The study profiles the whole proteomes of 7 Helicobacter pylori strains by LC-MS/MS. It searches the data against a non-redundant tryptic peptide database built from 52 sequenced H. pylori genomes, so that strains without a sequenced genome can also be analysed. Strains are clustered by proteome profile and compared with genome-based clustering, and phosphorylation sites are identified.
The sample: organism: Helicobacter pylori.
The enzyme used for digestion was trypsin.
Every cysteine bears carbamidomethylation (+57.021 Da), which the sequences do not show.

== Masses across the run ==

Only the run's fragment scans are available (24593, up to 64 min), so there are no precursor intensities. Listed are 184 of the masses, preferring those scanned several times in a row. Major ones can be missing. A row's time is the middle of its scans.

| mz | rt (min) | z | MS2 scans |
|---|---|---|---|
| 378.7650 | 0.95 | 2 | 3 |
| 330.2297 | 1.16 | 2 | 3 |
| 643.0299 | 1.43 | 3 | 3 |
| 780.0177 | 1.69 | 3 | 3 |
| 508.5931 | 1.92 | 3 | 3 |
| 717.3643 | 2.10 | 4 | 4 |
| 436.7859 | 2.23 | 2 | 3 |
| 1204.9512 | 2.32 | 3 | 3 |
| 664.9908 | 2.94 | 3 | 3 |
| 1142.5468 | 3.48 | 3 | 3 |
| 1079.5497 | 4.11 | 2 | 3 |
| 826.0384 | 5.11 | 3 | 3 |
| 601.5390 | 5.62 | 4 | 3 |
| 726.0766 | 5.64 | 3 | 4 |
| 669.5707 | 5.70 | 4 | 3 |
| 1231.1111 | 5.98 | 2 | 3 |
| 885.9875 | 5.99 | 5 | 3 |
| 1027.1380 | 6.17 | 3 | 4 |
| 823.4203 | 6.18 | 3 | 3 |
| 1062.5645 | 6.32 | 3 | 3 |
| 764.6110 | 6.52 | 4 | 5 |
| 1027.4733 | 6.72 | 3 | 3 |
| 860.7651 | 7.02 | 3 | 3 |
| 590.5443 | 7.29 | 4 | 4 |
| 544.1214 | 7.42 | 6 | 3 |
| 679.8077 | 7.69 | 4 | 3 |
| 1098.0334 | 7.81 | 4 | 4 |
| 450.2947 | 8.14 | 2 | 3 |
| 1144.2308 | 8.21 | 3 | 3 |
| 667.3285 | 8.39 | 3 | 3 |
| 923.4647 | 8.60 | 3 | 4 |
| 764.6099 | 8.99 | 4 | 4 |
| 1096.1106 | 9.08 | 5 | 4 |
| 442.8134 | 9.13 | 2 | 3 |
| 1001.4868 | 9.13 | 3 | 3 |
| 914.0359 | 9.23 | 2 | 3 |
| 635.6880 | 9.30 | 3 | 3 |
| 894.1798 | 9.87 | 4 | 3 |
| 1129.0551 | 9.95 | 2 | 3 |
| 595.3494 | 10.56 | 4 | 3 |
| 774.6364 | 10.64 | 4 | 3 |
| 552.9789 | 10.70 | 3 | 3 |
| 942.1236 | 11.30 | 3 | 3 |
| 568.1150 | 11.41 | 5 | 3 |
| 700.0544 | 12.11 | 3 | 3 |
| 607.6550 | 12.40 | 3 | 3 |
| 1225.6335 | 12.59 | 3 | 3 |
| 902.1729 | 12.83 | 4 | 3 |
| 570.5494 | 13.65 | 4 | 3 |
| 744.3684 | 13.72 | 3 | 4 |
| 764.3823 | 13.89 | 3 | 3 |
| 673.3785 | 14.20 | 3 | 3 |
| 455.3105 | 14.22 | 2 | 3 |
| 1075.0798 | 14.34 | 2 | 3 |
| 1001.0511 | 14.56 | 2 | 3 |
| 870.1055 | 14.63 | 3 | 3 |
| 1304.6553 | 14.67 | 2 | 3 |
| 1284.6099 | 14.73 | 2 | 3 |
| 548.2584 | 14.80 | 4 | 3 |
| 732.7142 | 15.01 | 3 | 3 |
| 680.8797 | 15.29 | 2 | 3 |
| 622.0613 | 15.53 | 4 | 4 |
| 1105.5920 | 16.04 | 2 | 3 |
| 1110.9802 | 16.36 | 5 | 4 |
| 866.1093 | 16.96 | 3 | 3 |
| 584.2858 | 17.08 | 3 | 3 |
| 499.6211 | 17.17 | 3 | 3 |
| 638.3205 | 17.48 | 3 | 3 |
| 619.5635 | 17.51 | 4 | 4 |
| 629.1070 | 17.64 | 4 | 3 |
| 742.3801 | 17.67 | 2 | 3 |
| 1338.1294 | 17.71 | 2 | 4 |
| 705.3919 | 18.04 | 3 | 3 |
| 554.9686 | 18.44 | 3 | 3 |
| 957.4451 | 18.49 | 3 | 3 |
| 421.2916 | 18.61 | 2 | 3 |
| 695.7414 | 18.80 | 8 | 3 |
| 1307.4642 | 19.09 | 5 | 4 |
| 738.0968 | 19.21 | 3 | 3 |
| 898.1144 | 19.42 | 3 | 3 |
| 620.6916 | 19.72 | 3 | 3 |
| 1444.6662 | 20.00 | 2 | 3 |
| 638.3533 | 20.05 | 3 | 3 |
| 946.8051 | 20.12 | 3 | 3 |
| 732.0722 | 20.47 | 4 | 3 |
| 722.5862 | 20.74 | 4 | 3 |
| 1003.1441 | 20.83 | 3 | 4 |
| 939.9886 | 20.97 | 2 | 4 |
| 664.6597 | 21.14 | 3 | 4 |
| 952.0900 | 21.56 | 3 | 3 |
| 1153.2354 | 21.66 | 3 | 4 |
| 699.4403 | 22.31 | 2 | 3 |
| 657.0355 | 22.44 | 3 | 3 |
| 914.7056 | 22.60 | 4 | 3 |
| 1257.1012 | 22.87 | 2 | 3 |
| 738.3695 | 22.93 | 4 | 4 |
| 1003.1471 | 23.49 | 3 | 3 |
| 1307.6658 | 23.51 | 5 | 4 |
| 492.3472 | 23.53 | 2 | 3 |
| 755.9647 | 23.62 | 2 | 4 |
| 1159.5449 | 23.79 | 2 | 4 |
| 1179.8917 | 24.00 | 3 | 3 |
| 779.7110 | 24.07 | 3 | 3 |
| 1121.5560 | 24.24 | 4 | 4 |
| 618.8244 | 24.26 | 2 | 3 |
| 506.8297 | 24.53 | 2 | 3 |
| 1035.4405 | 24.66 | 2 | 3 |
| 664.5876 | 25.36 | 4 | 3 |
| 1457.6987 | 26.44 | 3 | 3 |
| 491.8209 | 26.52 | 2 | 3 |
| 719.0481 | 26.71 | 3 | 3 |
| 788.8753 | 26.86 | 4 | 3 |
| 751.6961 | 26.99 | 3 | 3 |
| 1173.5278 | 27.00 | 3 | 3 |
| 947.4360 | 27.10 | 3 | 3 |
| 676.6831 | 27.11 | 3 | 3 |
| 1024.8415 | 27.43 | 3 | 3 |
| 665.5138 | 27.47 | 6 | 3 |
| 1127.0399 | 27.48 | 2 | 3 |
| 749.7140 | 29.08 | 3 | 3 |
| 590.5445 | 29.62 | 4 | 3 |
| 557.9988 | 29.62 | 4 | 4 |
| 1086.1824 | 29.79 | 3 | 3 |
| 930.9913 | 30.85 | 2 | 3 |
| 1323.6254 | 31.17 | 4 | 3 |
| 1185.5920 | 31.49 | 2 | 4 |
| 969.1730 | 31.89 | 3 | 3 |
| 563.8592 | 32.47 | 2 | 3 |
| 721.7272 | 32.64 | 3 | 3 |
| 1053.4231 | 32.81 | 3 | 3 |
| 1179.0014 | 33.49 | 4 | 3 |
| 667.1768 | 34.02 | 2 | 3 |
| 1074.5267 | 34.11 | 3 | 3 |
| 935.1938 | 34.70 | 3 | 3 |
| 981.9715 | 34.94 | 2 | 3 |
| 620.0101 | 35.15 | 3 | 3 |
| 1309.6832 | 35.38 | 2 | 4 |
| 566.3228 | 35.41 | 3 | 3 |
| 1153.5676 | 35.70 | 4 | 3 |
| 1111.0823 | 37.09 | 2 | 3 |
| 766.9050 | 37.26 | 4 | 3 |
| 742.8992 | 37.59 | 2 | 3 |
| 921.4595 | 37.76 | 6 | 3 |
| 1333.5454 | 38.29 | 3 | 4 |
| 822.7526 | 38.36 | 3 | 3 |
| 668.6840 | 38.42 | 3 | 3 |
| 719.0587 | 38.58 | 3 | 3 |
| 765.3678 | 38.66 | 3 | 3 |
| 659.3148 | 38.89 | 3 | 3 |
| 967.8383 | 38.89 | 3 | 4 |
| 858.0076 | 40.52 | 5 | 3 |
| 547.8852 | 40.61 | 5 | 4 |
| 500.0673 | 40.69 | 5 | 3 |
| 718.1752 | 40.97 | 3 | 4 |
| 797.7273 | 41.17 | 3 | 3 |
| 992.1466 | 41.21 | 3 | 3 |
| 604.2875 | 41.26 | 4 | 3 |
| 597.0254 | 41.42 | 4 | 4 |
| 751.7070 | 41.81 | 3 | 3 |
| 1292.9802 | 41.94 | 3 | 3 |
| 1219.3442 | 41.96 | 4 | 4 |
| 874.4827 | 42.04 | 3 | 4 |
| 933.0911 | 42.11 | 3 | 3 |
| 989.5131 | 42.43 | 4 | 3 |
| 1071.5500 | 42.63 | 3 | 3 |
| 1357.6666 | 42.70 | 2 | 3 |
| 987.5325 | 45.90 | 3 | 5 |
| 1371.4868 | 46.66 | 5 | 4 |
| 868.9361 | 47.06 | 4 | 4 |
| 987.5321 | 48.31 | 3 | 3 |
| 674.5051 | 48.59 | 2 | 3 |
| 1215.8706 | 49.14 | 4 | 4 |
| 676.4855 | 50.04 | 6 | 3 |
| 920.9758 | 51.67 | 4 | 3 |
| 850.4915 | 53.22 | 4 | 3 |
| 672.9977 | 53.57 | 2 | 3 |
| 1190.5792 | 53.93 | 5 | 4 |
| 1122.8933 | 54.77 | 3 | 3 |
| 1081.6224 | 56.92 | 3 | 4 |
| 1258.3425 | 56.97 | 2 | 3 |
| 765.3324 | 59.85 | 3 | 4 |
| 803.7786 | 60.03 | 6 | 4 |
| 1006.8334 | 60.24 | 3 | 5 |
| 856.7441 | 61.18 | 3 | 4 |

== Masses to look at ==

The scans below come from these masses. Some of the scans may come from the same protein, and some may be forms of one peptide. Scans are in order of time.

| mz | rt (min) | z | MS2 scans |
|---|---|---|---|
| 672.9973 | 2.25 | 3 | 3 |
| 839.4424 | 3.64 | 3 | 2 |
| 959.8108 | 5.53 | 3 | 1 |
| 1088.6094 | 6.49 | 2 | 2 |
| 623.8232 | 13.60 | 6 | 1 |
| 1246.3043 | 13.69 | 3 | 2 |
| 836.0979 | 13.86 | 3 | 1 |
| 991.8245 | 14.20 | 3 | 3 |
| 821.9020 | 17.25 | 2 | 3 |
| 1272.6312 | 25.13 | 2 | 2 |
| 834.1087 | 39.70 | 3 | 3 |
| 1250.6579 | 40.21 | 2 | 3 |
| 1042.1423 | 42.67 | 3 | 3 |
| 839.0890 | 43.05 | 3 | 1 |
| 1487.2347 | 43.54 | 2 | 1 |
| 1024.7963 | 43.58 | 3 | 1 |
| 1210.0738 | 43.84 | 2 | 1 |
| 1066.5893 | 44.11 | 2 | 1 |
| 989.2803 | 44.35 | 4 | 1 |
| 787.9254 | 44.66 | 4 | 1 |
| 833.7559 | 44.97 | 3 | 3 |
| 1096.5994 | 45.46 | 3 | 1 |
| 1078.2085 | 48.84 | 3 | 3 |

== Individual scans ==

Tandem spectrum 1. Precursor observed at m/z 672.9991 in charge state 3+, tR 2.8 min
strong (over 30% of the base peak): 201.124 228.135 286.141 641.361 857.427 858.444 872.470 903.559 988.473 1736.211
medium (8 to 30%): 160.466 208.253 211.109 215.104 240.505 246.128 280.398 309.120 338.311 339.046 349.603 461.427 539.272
Peak labels: 641.36 y5, 857.43 y7, 988.47 y8, 228.14 b2, 211.11 b2-NH3, 286.14 int GID
Proposed sequence: VQVMGIDAGGTMTDTFFVK (confidence 60%); else another sequence or form (confidence 40%)
Protein: Hydantoinase/oxoprolinase family protein (RGC53_06750, A0AAW8XF78), if the peptide is right

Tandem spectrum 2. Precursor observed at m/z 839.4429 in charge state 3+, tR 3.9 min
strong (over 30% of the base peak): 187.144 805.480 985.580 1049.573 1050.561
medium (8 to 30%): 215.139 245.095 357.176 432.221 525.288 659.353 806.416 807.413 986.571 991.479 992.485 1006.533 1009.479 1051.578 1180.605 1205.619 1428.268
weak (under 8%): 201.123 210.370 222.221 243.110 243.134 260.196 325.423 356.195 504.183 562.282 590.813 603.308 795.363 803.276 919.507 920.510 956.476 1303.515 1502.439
Peak labels: 260.20 y2, 187.14 y3++, 805.48 y7, 1049.57 y9, 525.29 y9++, 1180.61 y10, 590.81 y10++, 215.14 b2, 1009.48 b10, 991.48 b10-H2O, 1205.62 b12-H2O, 245.10 int PM(+15.99), 992.49 b10-H2O isotope
Proposed sequence: TLTSSFESGVITLMPM(+15.99)PSFTLIK (confidence 90%)
Protein: Fumarate reductase iron-sulfur subunit (frdB, O06914)

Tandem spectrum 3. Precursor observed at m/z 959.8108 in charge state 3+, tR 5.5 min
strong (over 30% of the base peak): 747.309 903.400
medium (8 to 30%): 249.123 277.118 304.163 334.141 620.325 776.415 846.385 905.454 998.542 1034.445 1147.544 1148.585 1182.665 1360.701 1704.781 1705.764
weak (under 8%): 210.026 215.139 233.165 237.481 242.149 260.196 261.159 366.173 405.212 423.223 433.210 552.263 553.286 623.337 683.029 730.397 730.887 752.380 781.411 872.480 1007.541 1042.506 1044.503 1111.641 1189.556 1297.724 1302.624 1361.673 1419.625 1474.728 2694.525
Peak labels: 260.20 y2, 620.33 y6, 776.42 y8, 905.45 y9, 1360.70 y14, 1042.51 b9, 1189.56 b10, 1302.62 b11, 552.26 b5-H2O
Proposed sequence: EPEITQLCAFLQSGGVEIEGVGSSELK (confidence 60%); else EPEIAQLCTFLQSGGVEIEGVGSSELK (confidence 30%)
Another sequence also explains some of the peaks.
Protein: UDP-N-acetylglucosamine 1-carboxyvinyltransferase (murA, A0A0L0QGA2), if the peptide is right
Likely co-fragmented peptide: FEGVFFAIGAHPYDVESFDESLFEK, 3+, precursor 960.79. Ions: 277.12 b2, 334.14 b3, 423.22 y3, 433.21 b4, 623.34 y5, 752.38 y6

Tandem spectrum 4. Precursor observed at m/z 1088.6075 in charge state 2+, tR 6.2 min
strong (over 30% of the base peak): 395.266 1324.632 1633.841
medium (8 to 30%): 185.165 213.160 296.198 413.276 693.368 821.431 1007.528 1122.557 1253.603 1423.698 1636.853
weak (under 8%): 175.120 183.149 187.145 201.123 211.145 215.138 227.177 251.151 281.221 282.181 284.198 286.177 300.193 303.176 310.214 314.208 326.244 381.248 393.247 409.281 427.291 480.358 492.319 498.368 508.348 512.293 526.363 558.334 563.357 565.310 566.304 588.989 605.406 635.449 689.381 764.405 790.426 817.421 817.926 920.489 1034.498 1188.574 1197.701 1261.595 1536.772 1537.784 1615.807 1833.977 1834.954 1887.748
Peak labels: 175.12 y1, 565.31 y5, 693.37 y7, 764.41 y8, 821.43 y9, 920.49 y10, 1007.53 y11, 1122.56 y12, 1253.60 y13, 1324.63 y14, 1423.70 y15, 1536.77 y16, 213.16 b2, 326.24 b3, 413.28 b4, 526.36 b5, 395.27 b4-H2O, 508.35 b5-H2O, 185.17 a2, 498.37 a5, 201.12 int LS, 282.18 int VLS-H2O, 284.20 int LVA, 296.20 int LSL-H2O, 300.19 int VLS, 314.21 int LSL, 1537.78 y16 isotope
Proposed sequence: LVLSLP(+15.99)LVAMDSVGAGAGSFVR selected as M+1 (confidence 90%)
Protein: Hydantoinase/oxoprolinase family protein (RGC53_06750, A0AAW8XF78)

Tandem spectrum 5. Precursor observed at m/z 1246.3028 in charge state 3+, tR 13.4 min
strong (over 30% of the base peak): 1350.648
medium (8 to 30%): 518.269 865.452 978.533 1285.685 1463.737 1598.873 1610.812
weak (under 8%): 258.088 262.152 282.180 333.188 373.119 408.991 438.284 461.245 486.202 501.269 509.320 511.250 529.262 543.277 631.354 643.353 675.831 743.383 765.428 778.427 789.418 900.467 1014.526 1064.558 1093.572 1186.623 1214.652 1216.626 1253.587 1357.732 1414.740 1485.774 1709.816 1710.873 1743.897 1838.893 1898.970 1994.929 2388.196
Peak labels: 262.15 y2, 333.19 y3, 461.25 y4, 518.27 y5, 631.35 y6, 778.43 y7, 865.45 y8, 978.53 y9, 1093.57 y10, 1253.59 y11, 1350.65 y12, 675.83 y12++, 1463.74 y13, 1610.81 y14, 1838.89 y16, 509.32 b5, 1186.62 b11, 1285.69 b12, 643.35 b12++, 1485.77 b14, 743.38 b14++, 1598.87 b15, 900.47 b18++, 1898.97 b19, 1014.53 b20++, 282.18 int PAL, 373.12 int PCD, 438.28 int PALR, 486.20 int LPCD
Proposed sequence: APALRPTQTSYVAEIGSGVEVFLPCDLSFLGQASR (confidence 98%)
Protein: Uncharacterized protein (B0X56_03325, A0ABD6QXL8)

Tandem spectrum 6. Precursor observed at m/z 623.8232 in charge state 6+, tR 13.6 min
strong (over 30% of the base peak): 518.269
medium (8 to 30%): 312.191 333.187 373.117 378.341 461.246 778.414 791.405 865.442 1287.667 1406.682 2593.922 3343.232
Peak labels: 333.19 y3, 461.25 y4, 518.27 y5, 778.41 y7, 865.44 y8, 791.41 b15-NH3++, 373.12 int PCD
Proposed sequence: APALRPTQTSYVAEIGSGVEVFLPCDLSFLGQASR selected as M+1 (confidence 60%); else another sequence or form (confidence 40%)
Protein: Uncharacterized protein (B0X56_03325, A0ABD6QXL8), if the peptide is right

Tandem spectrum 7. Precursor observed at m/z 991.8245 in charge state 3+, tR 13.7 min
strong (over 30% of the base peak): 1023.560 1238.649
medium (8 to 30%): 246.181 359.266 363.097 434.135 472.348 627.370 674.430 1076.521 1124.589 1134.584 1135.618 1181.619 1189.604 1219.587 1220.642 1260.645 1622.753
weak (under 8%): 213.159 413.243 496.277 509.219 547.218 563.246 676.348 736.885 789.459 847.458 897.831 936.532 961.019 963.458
Peak labels: 246.18 y2, 359.27 y3, 472.35 y4, 674.43 y6, 789.46 y7, 936.53 y8, 1023.56 y9, 1124.59 y10, 1181.62 y11, 1238.65 y12, 413.24 b4, 627.37 b6, 847.46 b8, 1076.52 b10, 1189.60 b11, 1260.65 b12, 1622.75 b15, 1220.64 y12-H2O, 496.28 b5-H2O, 213.16 int IV, 363.10 int CSD, 434.14 int ACSD
Proposed sequence: LLGETLGYDNIACSDIGGTSFDMALIVK (confidence 99%)
Protein: Hydantoinase/oxoprolinase family protein (RGC53_06750, A0AAW8XF78)

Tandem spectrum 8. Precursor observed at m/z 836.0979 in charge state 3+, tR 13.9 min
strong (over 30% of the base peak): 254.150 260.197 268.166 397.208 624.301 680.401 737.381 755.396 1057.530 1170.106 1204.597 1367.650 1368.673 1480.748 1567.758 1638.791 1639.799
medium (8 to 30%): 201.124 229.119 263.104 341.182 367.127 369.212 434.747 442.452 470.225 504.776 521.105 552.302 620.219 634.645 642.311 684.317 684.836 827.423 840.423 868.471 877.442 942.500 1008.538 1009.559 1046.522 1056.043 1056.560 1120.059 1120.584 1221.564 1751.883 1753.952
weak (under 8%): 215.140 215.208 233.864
Peak labels: 260.20 y2, 552.30 y4, 680.40 y5, 942.50 y7, 1057.53 y8, 1204.60 y9, 1367.65 y10, 684.32 y10++, 1480.75 y11, 1567.76 y12, 1638.79 y13, 1751.88 y14, 1120.06 y19++, 268.17 b3, 397.21 b4, 642.31 b7, 755.40 b8, 868.47 b9, 1046.52 y18-H2O++, 624.30 b7-H2O, 737.38 b8-H2O, 1008.54 b11-H2O, 369.21 a4, 201.12 int SI, 215.14 int TI, 229.12 int VE, 263.10 int FD, 1639.80 y13 isotope
Proposed sequence: PAVESGTIIASIYFDFDKYEIK (confidence 90%)
Protein: Outer membrane protein Omp18 (HK440_06255, A0A2T6R3Y4)

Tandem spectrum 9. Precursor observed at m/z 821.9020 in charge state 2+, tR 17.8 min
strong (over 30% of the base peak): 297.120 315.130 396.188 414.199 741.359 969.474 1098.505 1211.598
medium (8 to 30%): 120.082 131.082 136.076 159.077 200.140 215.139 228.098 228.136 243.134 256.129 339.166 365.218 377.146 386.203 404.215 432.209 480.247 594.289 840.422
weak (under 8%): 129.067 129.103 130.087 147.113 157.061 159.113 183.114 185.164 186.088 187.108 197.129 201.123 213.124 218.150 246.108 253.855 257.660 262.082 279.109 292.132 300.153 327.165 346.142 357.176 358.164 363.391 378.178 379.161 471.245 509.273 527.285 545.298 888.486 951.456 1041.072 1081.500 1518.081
Peak labels: 147.11 y1, 218.15 y2, 365.22 y3, 480.25 y4, 594.29 y5, 741.36 y6, 840.42 y7, 969.47 y8, 1098.51 y9, 1211.60 y10, 159.08 b2, 246.11 b3, 432.21 b5, 545.30 b6, 129.10 y1-H2O, 130.09 y1-NH3, 200.14 y2-H2O, 201.12 y2-NH3, 951.46 y8-H2O, 1081.50 y9-NH3, 228.10 b3-H2O, 315.13 b4-H2O, 414.20 b5-H2O, 527.29 b6-H2O, 131.08 a2, 404.22 a5, 159.11 int SV-CO, 187.11 int SV, 215.14 int IE-CO, 243.13 int IE, 358.16 int EEV, 377.15 int FND, 471.25 int VIEE, 120.08 immonium F
Proposed sequence: SASSVIEEVFNDFAK (confidence 99%)
Protein: 2-ketoisovalerate ferredoxin oxidoreductase (B0X56_07610, A0A2A6XGJ4)

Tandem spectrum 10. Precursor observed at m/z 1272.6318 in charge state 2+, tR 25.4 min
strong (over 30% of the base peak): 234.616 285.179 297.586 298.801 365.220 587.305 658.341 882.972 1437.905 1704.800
Peak labels: 365.22 y3, 587.31 b5, 658.34 b6
Proposed sequence: AQLHHAIMSASSVIEEVFNDFAK (confidence 60%); else another sequence or form (confidence 40%)
Protein: 2-ketoisovalerate ferredoxin oxidoreductase (B0X56_07610, A0A2A6XGJ4), if the peptide is right

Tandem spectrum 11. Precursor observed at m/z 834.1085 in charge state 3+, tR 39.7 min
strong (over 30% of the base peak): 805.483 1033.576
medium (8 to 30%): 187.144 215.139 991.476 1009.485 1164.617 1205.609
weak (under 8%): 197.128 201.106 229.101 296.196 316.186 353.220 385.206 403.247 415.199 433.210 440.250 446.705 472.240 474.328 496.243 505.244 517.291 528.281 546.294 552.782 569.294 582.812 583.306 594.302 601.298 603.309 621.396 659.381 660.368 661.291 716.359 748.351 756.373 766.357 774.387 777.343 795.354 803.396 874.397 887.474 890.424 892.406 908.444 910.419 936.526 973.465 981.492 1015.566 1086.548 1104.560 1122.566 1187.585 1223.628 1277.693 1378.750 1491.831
Against scan 2, the neutral mass is about 16.00 Da lighter. Shared peaks include that scan's b2, b10, y3++ and y7. Shifted by that mass, divided by the ion's charge: scan 2's y9 to 1033.58, y9++ to 517.29, y10 to 1164.62, y10++ to 582.81.
Peak labels: 187.14 y3++, 474.33 y4, 621.40 y5, 805.48 y7, 403.25 y7++, 936.53 y8, 1033.58 y9, 517.29 y9++, 1164.62 y10, 582.81 y10++, 1277.69 y11, 1378.75 y12, 1491.83 y13, 215.14 b2, 316.19 b3, 766.36 b7, 910.42 b9, 1009.49 b10, 1122.57 b11, 1223.63 b12, 1015.57 y9-H2O, 197.13 b2-H2O, 385.21 b4-H2O, 472.24 b5-H2O, 748.35 b7-H2O, 892.41 b9-H2O, 991.48 b10-H2O, 1104.56 b11-H2O, 1205.61 b12-H2O, 981.49 a10, 201.11 int MP-CO, 229.10 int MP, 433.21 int PSFT, 546.29 int PSFTL, 659.38 int PSFTLI
Proposed sequence: TLTSSFESGVITLMPMPSFTLIK (confidence 99%)
Protein: Fumarate reductase iron-sulfur subunit (frdB, O06914)

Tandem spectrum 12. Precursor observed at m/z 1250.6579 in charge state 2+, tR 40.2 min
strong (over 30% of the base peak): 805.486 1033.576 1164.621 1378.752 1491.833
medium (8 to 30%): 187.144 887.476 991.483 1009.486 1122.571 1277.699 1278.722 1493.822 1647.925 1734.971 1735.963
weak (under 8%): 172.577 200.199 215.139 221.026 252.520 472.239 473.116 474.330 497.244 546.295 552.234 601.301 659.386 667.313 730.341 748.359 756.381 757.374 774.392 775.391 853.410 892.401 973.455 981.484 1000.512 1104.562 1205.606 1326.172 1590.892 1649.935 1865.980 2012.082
The same neutral mass as scan 11, in a different charge state. Recurring here: that scan's b11, y4, y7, y9, y10, y11, y12 and y13.
Peak labels: 474.33 y4, 805.49 y7, 1033.58 y9, 1164.62 y10, 1277.70 y11, 1378.75 y12, 1491.83 y13, 1590.89 y14, 1647.93 y15, 1734.97 y16, 215.14 b2, 1009.49 b10, 1122.57 b11, 472.24 b5-H2O, 748.36 b7-H2O, 892.40 b9-H2O, 991.48 b10-H2O, 1104.56 b11-H2O, 1205.61 b12-H2O, 187.14 a2, 546.30 int PSFTL, 1735.96 y16 isotope
Proposed sequence: TLTSSFESGVITLMPMPSFTLIK (confidence 99%)
Protein: Fumarate reductase iron-sulfur subunit (frdB, O06914)

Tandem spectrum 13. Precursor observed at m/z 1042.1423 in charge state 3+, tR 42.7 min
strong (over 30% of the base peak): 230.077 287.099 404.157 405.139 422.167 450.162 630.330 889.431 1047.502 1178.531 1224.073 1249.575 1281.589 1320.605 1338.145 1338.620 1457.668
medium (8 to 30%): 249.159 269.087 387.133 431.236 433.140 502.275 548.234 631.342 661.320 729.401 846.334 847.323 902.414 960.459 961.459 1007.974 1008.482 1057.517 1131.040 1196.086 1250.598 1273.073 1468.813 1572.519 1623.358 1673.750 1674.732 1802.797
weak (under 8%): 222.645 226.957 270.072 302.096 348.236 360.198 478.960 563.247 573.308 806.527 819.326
Peak labels: 360.20 y4, 431.24 y5, 502.28 y6, 573.31 y7, 630.33 y8, 729.40 y9, 889.43 y10, 960.46 y11, 1047.50 y12, 1178.53 y13, 1249.58 y14, 1320.61 y15, 1457.67 y16, 1673.75 y18, 1802.80 y19, 1007.97 y21++, 1057.52 y22++, 1131.04 y23++, 1224.07 y25++, 1281.59 y26++, 1338.15 y27++, 230.08 b2, 287.10 b3, 450.16 b4, 563.25 b5, 1273.07 y26-NH3++, 269.09 b3-H2O, 270.07 b3-NH3, 433.14 b4-NH3, 846.33 b8-H2O, 847.32 b8-NH3, 422.17 a4, 302.10 int DGE, 961.46 y11 isotope, 1008.48 y21++ isotope
Proposed sequence: DNGYIDGEFVLVESEHAAMSACVGAAAAGGR (confidence 99%)
Protein: a variant or close relative of 2-ketoisovalerate ferredoxin oxidoreductase (B0X56_07610, A0A2A6XGJ4)

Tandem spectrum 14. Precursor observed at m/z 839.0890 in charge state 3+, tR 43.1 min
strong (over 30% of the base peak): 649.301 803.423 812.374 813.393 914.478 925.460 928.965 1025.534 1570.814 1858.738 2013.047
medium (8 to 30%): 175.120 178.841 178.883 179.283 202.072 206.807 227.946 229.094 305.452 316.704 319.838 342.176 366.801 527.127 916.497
Peak labels: 175.12 y1, 649.30 y6, 812.37 y7, 925.46 y8
Proposed sequence: VSTATSSQGLALM(+15.99)VEVLYQASGMR (confidence 60%); else another sequence or form (confidence 40%)
Protein: 2-ketoisovalerate ferredoxin oxidoreductase (B0X56_07610, A0A2A6XGJ4), if the peptide is right

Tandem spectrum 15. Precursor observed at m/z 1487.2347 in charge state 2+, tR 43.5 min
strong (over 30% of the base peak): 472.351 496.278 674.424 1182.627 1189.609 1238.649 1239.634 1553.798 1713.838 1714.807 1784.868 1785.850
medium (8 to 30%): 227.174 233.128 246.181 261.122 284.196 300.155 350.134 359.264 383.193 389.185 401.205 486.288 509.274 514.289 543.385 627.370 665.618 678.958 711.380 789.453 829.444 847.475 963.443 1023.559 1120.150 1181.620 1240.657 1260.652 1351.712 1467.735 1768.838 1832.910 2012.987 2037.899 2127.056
Same neutral mass as scan 7, in a different charge state, but 30 min later. Shared peaks include scan 7's y2, y3, y4, y6, y7, y9, y11 and y12.
Peak labels: 246.18 y2, 359.26 y3, 472.35 y4, 543.39 y5, 674.42 y6, 789.45 y7, 1023.56 y9, 1181.62 y11, 1238.65 y12, 1351.71 y13, 1553.80 y15, 1713.84 y16, 1784.87 y17, 227.17 b2, 284.20 b3, 514.29 b5, 627.37 b6, 1189.61 b11, 1260.65 b12, 496.28 b5-H2O, 829.44 b8-H2O, 486.29 a5, 300.16 int LGE, 350.13 int SFD, 401.21 int LGET
Proposed sequence: LLGETLGYDNIACSDIGGTSFDMALIVK (confidence 99%)
Protein: Hydantoinase/oxoprolinase family protein (RGC53_06750, A0AAW8XF78)

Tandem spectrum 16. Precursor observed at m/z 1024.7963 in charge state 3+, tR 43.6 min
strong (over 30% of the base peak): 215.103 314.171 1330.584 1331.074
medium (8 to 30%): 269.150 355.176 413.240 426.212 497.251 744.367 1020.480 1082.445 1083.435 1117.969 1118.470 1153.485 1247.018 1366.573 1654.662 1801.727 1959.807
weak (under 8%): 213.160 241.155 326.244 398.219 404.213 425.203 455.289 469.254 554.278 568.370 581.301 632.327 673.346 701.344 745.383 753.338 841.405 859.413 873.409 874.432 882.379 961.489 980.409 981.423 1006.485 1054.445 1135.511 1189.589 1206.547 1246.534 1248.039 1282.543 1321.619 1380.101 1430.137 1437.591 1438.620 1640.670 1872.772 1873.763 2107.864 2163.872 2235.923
Peak labels: 425.20 y3, 581.30 y4, 744.37 y5, 873.41 y6, 1020.48 y7, 1135.51 y8, 1206.55 y9, 1366.57 y10, 1437.59 y11, 1654.66 y13, 1801.73 y14, 1872.77 y15, 1959.81 y16, 980.41 y16++, 2163.87 y18, 1082.45 y18++, 1117.97 y19++, 1153.49 y20++, 1246.53 y21++, 1330.58 y23++, 1380.10 y24++, 215.10 b2, 314.17 b3, 413.24 b4, 1118.47 y8-NH3, 355.18 int PAW, 426.21 int PAWA, 497.25 int PAWAA, 1331.07 y23++ isotope, 1873.76 y15 isotope
Proposed sequence: DVVVPAWAAGFSAFGCACADFEYRYDK (confidence 99%)
Protein: Hydantoinase/oxoprolinase family protein (RGC53_06750, A0AAW8XF78)

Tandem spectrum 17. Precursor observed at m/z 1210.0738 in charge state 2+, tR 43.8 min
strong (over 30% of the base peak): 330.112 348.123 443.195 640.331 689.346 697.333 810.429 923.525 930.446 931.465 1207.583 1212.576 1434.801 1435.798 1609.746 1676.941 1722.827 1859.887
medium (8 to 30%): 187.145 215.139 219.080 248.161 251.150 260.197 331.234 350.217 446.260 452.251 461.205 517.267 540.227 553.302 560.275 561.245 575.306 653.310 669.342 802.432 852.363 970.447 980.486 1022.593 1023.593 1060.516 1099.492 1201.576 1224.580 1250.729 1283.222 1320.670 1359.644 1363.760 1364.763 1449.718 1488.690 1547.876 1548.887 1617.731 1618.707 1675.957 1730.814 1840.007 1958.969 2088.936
Peak labels: 260.20 y2, 331.23 y3, 446.26 y4, 575.31 y5, 689.35 y6, 802.43 y7, 931.47 y8, 1060.52 y9, 1207.58 y10, 1320.67 y11, 1449.72 y12, 1609.75 y13, 1722.83 y14, 1859.89 y15, 930.45 y15++, 1958.97 y16, 348.12 b3, 461.21 b4, 560.28 b5, 697.33 b6, 970.45 b8, 1099.49 b9, 1212.58 b10, 1359.64 b11, 1488.69 b12, 1617.73 b13, 1730.81 b14, 2088.94 b17, 330.11 b3-H2O, 443.20 b4-H2O, 219.08 a2, 669.34 a6, 1201.58 p-NH3++, 187.15 int TI-CO, 215.14 int TI, 251.15 int HL, 350.22 int IVH, 540.23 int HLCE
Proposed sequence: DMTIVHLCEIFEEINEDALK (confidence 90%)
Protein: a variant or close relative of 2-ketoisovalerate ferredoxin oxidoreductase (B0X56_07610, A0A2A6XGJ4)

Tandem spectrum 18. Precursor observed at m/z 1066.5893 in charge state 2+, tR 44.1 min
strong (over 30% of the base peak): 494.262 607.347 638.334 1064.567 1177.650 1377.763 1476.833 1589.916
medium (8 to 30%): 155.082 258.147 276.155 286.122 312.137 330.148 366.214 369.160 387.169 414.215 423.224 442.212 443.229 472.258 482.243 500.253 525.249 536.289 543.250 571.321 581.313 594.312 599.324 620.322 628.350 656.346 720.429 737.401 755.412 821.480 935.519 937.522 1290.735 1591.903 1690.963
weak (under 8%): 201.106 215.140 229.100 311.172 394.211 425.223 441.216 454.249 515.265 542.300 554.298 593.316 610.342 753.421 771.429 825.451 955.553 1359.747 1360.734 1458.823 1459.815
Peak labels: 276.16 y2, 423.22 y3, 494.26 y4, 607.35 y5, 720.43 y6, 821.48 y7, 935.52 y8, 1064.57 y9, 1177.65 y10, 1290.74 y11, 1377.76 y12, 1476.83 y13, 1589.92 y14, 1690.96 y15, 311.17 b4, 442.21 b5, 656.35 b7, 755.41 b8, 258.15 y2-H2O, 1359.75 y12-H2O, 1360.73 y12-NH3, 1458.82 y13-H2O, 1459.82 y13-NH3, 525.25 b6-H2O, 638.33 b7-H2O, 737.40 b8-H2O, 937.52 b10-H2O, 414.22 a5, 628.35 a7, 155.08 int GP, 201.11 int PM-CO, 215.14 int TI, 229.10 int PM, 286.12 int GPM, 312.14 int PMT-H2O, 330.15 int PMT, 387.17 int GPMT, 443.23 int PMTI, 542.30 int PMTIV
Proposed sequence: GVGPMTIVSLLENTLIAFEK (confidence 99%)
Protein: Bifunctional protein FolD (folD, P56467)

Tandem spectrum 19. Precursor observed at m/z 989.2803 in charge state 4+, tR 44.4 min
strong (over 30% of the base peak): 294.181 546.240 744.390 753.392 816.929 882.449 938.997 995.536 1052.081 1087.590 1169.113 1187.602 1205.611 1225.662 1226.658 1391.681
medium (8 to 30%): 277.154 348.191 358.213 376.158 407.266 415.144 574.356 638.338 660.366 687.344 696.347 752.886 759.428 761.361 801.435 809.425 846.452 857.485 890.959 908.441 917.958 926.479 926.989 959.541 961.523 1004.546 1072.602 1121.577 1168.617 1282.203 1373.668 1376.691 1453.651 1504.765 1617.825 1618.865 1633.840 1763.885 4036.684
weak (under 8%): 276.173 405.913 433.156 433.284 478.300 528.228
Peak labels: 294.18 y2, 407.27 y3, 1168.62 y10, 816.93 y14++, 1763.89 y15, 882.45 y15++, 939.00 y16++, 995.54 y17++, 1052.08 y18++, 1087.59 y19++, 1169.11 y20++, 1225.66 y21++, 1282.20 y22++, 433.16 b4, 546.24 b5, 761.36 b7, 1205.61 b11, 1391.68 b12, 696.35 b12++, 1504.77 b13, 752.89 b13++, 1617.83 b14, 809.43 b14++, 890.96 b15++, 926.48 b16++, 277.15 y2-NH3, 415.14 b4-H2O, 528.23 b5-H2O, 1187.60 b11-H2O, 1373.67 b12-H2O, 687.34 b12-H2O++, 917.96 b16-NH3++, 348.19 int IFS, 358.21 int PIF, 926.99 b16++ isotope
Proposed sequence: ESTDISKPIFSWILYALLLMGFFISARSVCTLFK (confidence 90%)
Protein: DUF1523 domain-containing protein (C2842_00165, A0AAN1JZJ0)

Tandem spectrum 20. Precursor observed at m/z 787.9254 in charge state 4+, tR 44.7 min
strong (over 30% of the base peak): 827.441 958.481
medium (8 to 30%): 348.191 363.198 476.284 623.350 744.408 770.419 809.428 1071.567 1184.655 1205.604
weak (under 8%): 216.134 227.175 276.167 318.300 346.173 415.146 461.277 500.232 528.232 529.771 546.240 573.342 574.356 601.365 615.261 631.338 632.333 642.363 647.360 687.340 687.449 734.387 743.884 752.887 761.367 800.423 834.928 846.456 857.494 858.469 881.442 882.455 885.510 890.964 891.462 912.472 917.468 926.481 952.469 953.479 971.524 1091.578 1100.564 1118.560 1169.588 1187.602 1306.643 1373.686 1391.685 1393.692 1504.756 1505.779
Compared with scan 19, this peptide measures about 805.42 Da lighter. The peaks in common include scan 19's b7, b11, b12, b13, b13++, b14++, b15++ and b16++. Moved by the same mass: that scan's y15 to 958.48 (y8 here).
Peak labels: 958.48 y8, 1071.57 y9, 1184.66 y10, 546.24 b5, 761.37 b7, 1205.60 b11, 1391.69 b12, 1504.76 b13, 752.89 b13++, 809.43 b14++, 890.96 b15++, 926.48 b16++, 415.15 b4-H2O, 528.23 b5-H2O, 615.26 b6-H2O, 1100.56 b10-H2O, 1187.60 b11-H2O, 1373.69 b12-H2O, 687.34 b12-H2O++, 743.88 b13-H2O++, 800.42 b14-H2O++, 882.46 b15-NH3++, 917.47 b16-H2O++, 348.19 int IFS, 461.28 int ILYA, 744.41 int PIFSWI
Proposed sequence: ESTDISKPIFSWILYALLLM(+15.99)GFFISAR(+14.02) (confidence 80%); else another sequence or form (confidence 20%)
Protein: DUF1523 domain-containing protein (C2842_00165, A0AAN1JZJ0), if the peptide is right

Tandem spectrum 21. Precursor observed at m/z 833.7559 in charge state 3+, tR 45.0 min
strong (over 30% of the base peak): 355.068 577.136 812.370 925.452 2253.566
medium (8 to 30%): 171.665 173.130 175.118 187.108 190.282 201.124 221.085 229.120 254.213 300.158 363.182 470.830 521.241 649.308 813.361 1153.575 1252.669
Peak labels: 175.12 y1, 363.18 y3, 521.24 y5, 649.31 y6, 812.37 y7, 925.45 y8, 1153.58 y10, 187.11 b2, 201.12 int VE-CO, 229.12 int VE
Proposed sequence: VSTATSSQGLALMVEVLYQASGMR (confidence 90%)
Protein: 2-ketoisovalerate ferredoxin oxidoreductase (B0X56_07610, A0A2A6XGJ4)

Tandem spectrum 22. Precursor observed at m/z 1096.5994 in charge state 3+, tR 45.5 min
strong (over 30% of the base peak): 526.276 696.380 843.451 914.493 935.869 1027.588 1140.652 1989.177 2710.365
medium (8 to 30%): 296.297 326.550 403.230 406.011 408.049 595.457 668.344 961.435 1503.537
Peak labels: 526.28 y4, 696.38 y6, 843.45 y7, 914.49 y8, 1140.65 y10
Proposed sequence: ISQDGNLTSMLRFMVAGVLILLAFVAFFGR selected as M+1 (confidence 45%); else ISQDGN(+0.98)LTSMLRFMVAGVLILLAFVAFFGR (confidence 10%); else another sequence or form (confidence 45%)
A deamidated peptide is hard to tell from a heavier isotope of the unmodified one.
Protein: NADH-quinone oxidoreductase subunit L (DD776_07020, A0A496J9S4), if the peptide is right

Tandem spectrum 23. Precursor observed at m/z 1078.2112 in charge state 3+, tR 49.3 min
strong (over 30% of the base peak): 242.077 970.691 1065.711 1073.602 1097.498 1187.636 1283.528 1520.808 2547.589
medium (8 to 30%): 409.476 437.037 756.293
Peak labels: 1073.60 y10, 1187.64 y11, 1520.81 y14, 242.08 b3-H2O
Proposed sequence: DSGLDTVSVTDCHIVLGYLNPDNFLGGLIK (confidence 60%); else another sequence or form (confidence 40%)
Protein: Hydantoinase/oxoprolinase family protein (RGC53_06750, A0AAW8XF78), if the peptide is right

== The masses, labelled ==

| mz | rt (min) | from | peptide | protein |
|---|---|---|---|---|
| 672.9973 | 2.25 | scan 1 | VQVMGIDAGGTMTDTFFVK (uncertain) | Hydantoinase/oxoprolinase family protein (A0AAW8XF78), if the peptide is right |
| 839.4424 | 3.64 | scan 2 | TLTSSFESGVITLMPM(+15.99)PSFTLIK | frdB |
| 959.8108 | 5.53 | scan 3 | EPEITQLCAFLQSGGVEIEGVGSSELK (uncertain) | murA, if the peptide is right |
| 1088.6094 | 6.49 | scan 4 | LVLSLP(+15.99)LVAMDSVGAGAGSFVR selected as M+1 | Hydantoinase/oxoprolinase family protein (A0AAW8XF78) |
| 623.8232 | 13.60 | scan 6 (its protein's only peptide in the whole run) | APALRPTQTSYVAEIGSGVEVFLPCDLSFLGQASR selected as M+1 (uncertain) | Uncharacterized protein (A0ABD6QXL8), if the peptide is right (rests on one peptide) |
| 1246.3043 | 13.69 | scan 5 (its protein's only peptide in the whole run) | APALRPTQTSYVAEIGSGVEVFLPCDLSFLGQASR | Uncharacterized protein (A0ABD6QXL8) (rests on one peptide) |
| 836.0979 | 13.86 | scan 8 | PAVESGTIIASIYFDFDKYEIK | Outer membrane protein Omp18 (A0A2T6R3Y4) |
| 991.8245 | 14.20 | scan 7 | LLGETLGYDNIACSDIGGTSFDMALIVK | Hydantoinase/oxoprolinase family protein (A0AAW8XF78) |
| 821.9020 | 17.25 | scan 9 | SASSVIEEVFNDFAK | 2-ketoisovalerate ferredoxin oxidoreductase (A0A2A6XGJ4) |
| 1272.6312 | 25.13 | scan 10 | AQLHHAIMSASSVIEEVFNDFAK (uncertain) | 2-ketoisovalerate ferredoxin oxidoreductase (A0A2A6XGJ4), if the peptide is right |
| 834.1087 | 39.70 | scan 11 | TLTSSFESGVITLMPMPSFTLIK | frdB |
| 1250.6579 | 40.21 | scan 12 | TLTSSFESGVITLMPMPSFTLIK | frdB |
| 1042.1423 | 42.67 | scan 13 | DNGYIDGEFVLVESEHAAMSACVGAAAAGGR | a variant or close relative of 2-ketoisovalerate ferredoxin oxidoreductase (A0A2A6XGJ4) |
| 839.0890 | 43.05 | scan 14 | VSTATSSQGLALM(+15.99)VEVLYQASGMR (uncertain) | 2-ketoisovalerate ferredoxin oxidoreductase (A0A2A6XGJ4), if the peptide is right |
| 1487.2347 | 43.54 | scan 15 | LLGETLGYDNIACSDIGGTSFDMALIVK | Hydantoinase/oxoprolinase family protein (A0AAW8XF78) |
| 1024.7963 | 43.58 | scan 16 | DVVVPAWAAGFSAFGCACADFEYRYDK | Hydantoinase/oxoprolinase family protein (A0AAW8XF78) |
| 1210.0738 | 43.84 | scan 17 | DMTIVHLCEIFEEINEDALK | a variant or close relative of 2-ketoisovalerate ferredoxin oxidoreductase (A0A2A6XGJ4) |
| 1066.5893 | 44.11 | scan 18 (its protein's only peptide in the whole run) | GVGPMTIVSLLENTLIAFEK | folD (rests on one peptide) |
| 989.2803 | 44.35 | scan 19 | ESTDISKPIFSWILYALLLMGFFISARSVCTLFK | DUF1523 domain-containing protein (A0AAN1JZJ0) |
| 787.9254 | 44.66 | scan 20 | ESTDISKPIFSWILYALLLM(+15.99)GFFISAR(+14.02) (uncertain) | DUF1523 domain-containing protein (A0AAN1JZJ0), if the peptide is right |
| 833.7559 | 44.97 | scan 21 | VSTATSSQGLALMVEVLYQASGMR | 2-ketoisovalerate ferredoxin oxidoreductase (A0A2A6XGJ4) |
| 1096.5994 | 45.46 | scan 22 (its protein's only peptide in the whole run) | ISQDGNLTSMLRFMVAGVLILLAFVAFFGR selected as M+1 (only a guess) | NADH-quinone oxidoreductase subunit L (A0A496J9S4), if the peptide is right (rests on one peptide) |
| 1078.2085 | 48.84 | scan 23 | DSGLDTVSVTDCHIVLGYLNPDNFLGGLIK (uncertain) | Hydantoinase/oxoprolinase family protein (A0AAW8XF78), if the peptide is right |

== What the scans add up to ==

- Scans 4, 7, 15 and 16: 3 peptides of Hydantoinase/oxoprolinase family protein (RGC53_06750, A0AAW8XF78). These scans cover residues 290-317, 331-352 and 485-511 of its 713 residues. Scans 1 and 23 may belong here too.
- Scans 9, 13, 17 and 21: 4 peptides of 2-ketoisovalerate ferredoxin oxidoreductase (B0X56_07610, A0A2A6XGJ4) or of its close relatives. Scans 10 and 14 may belong here too.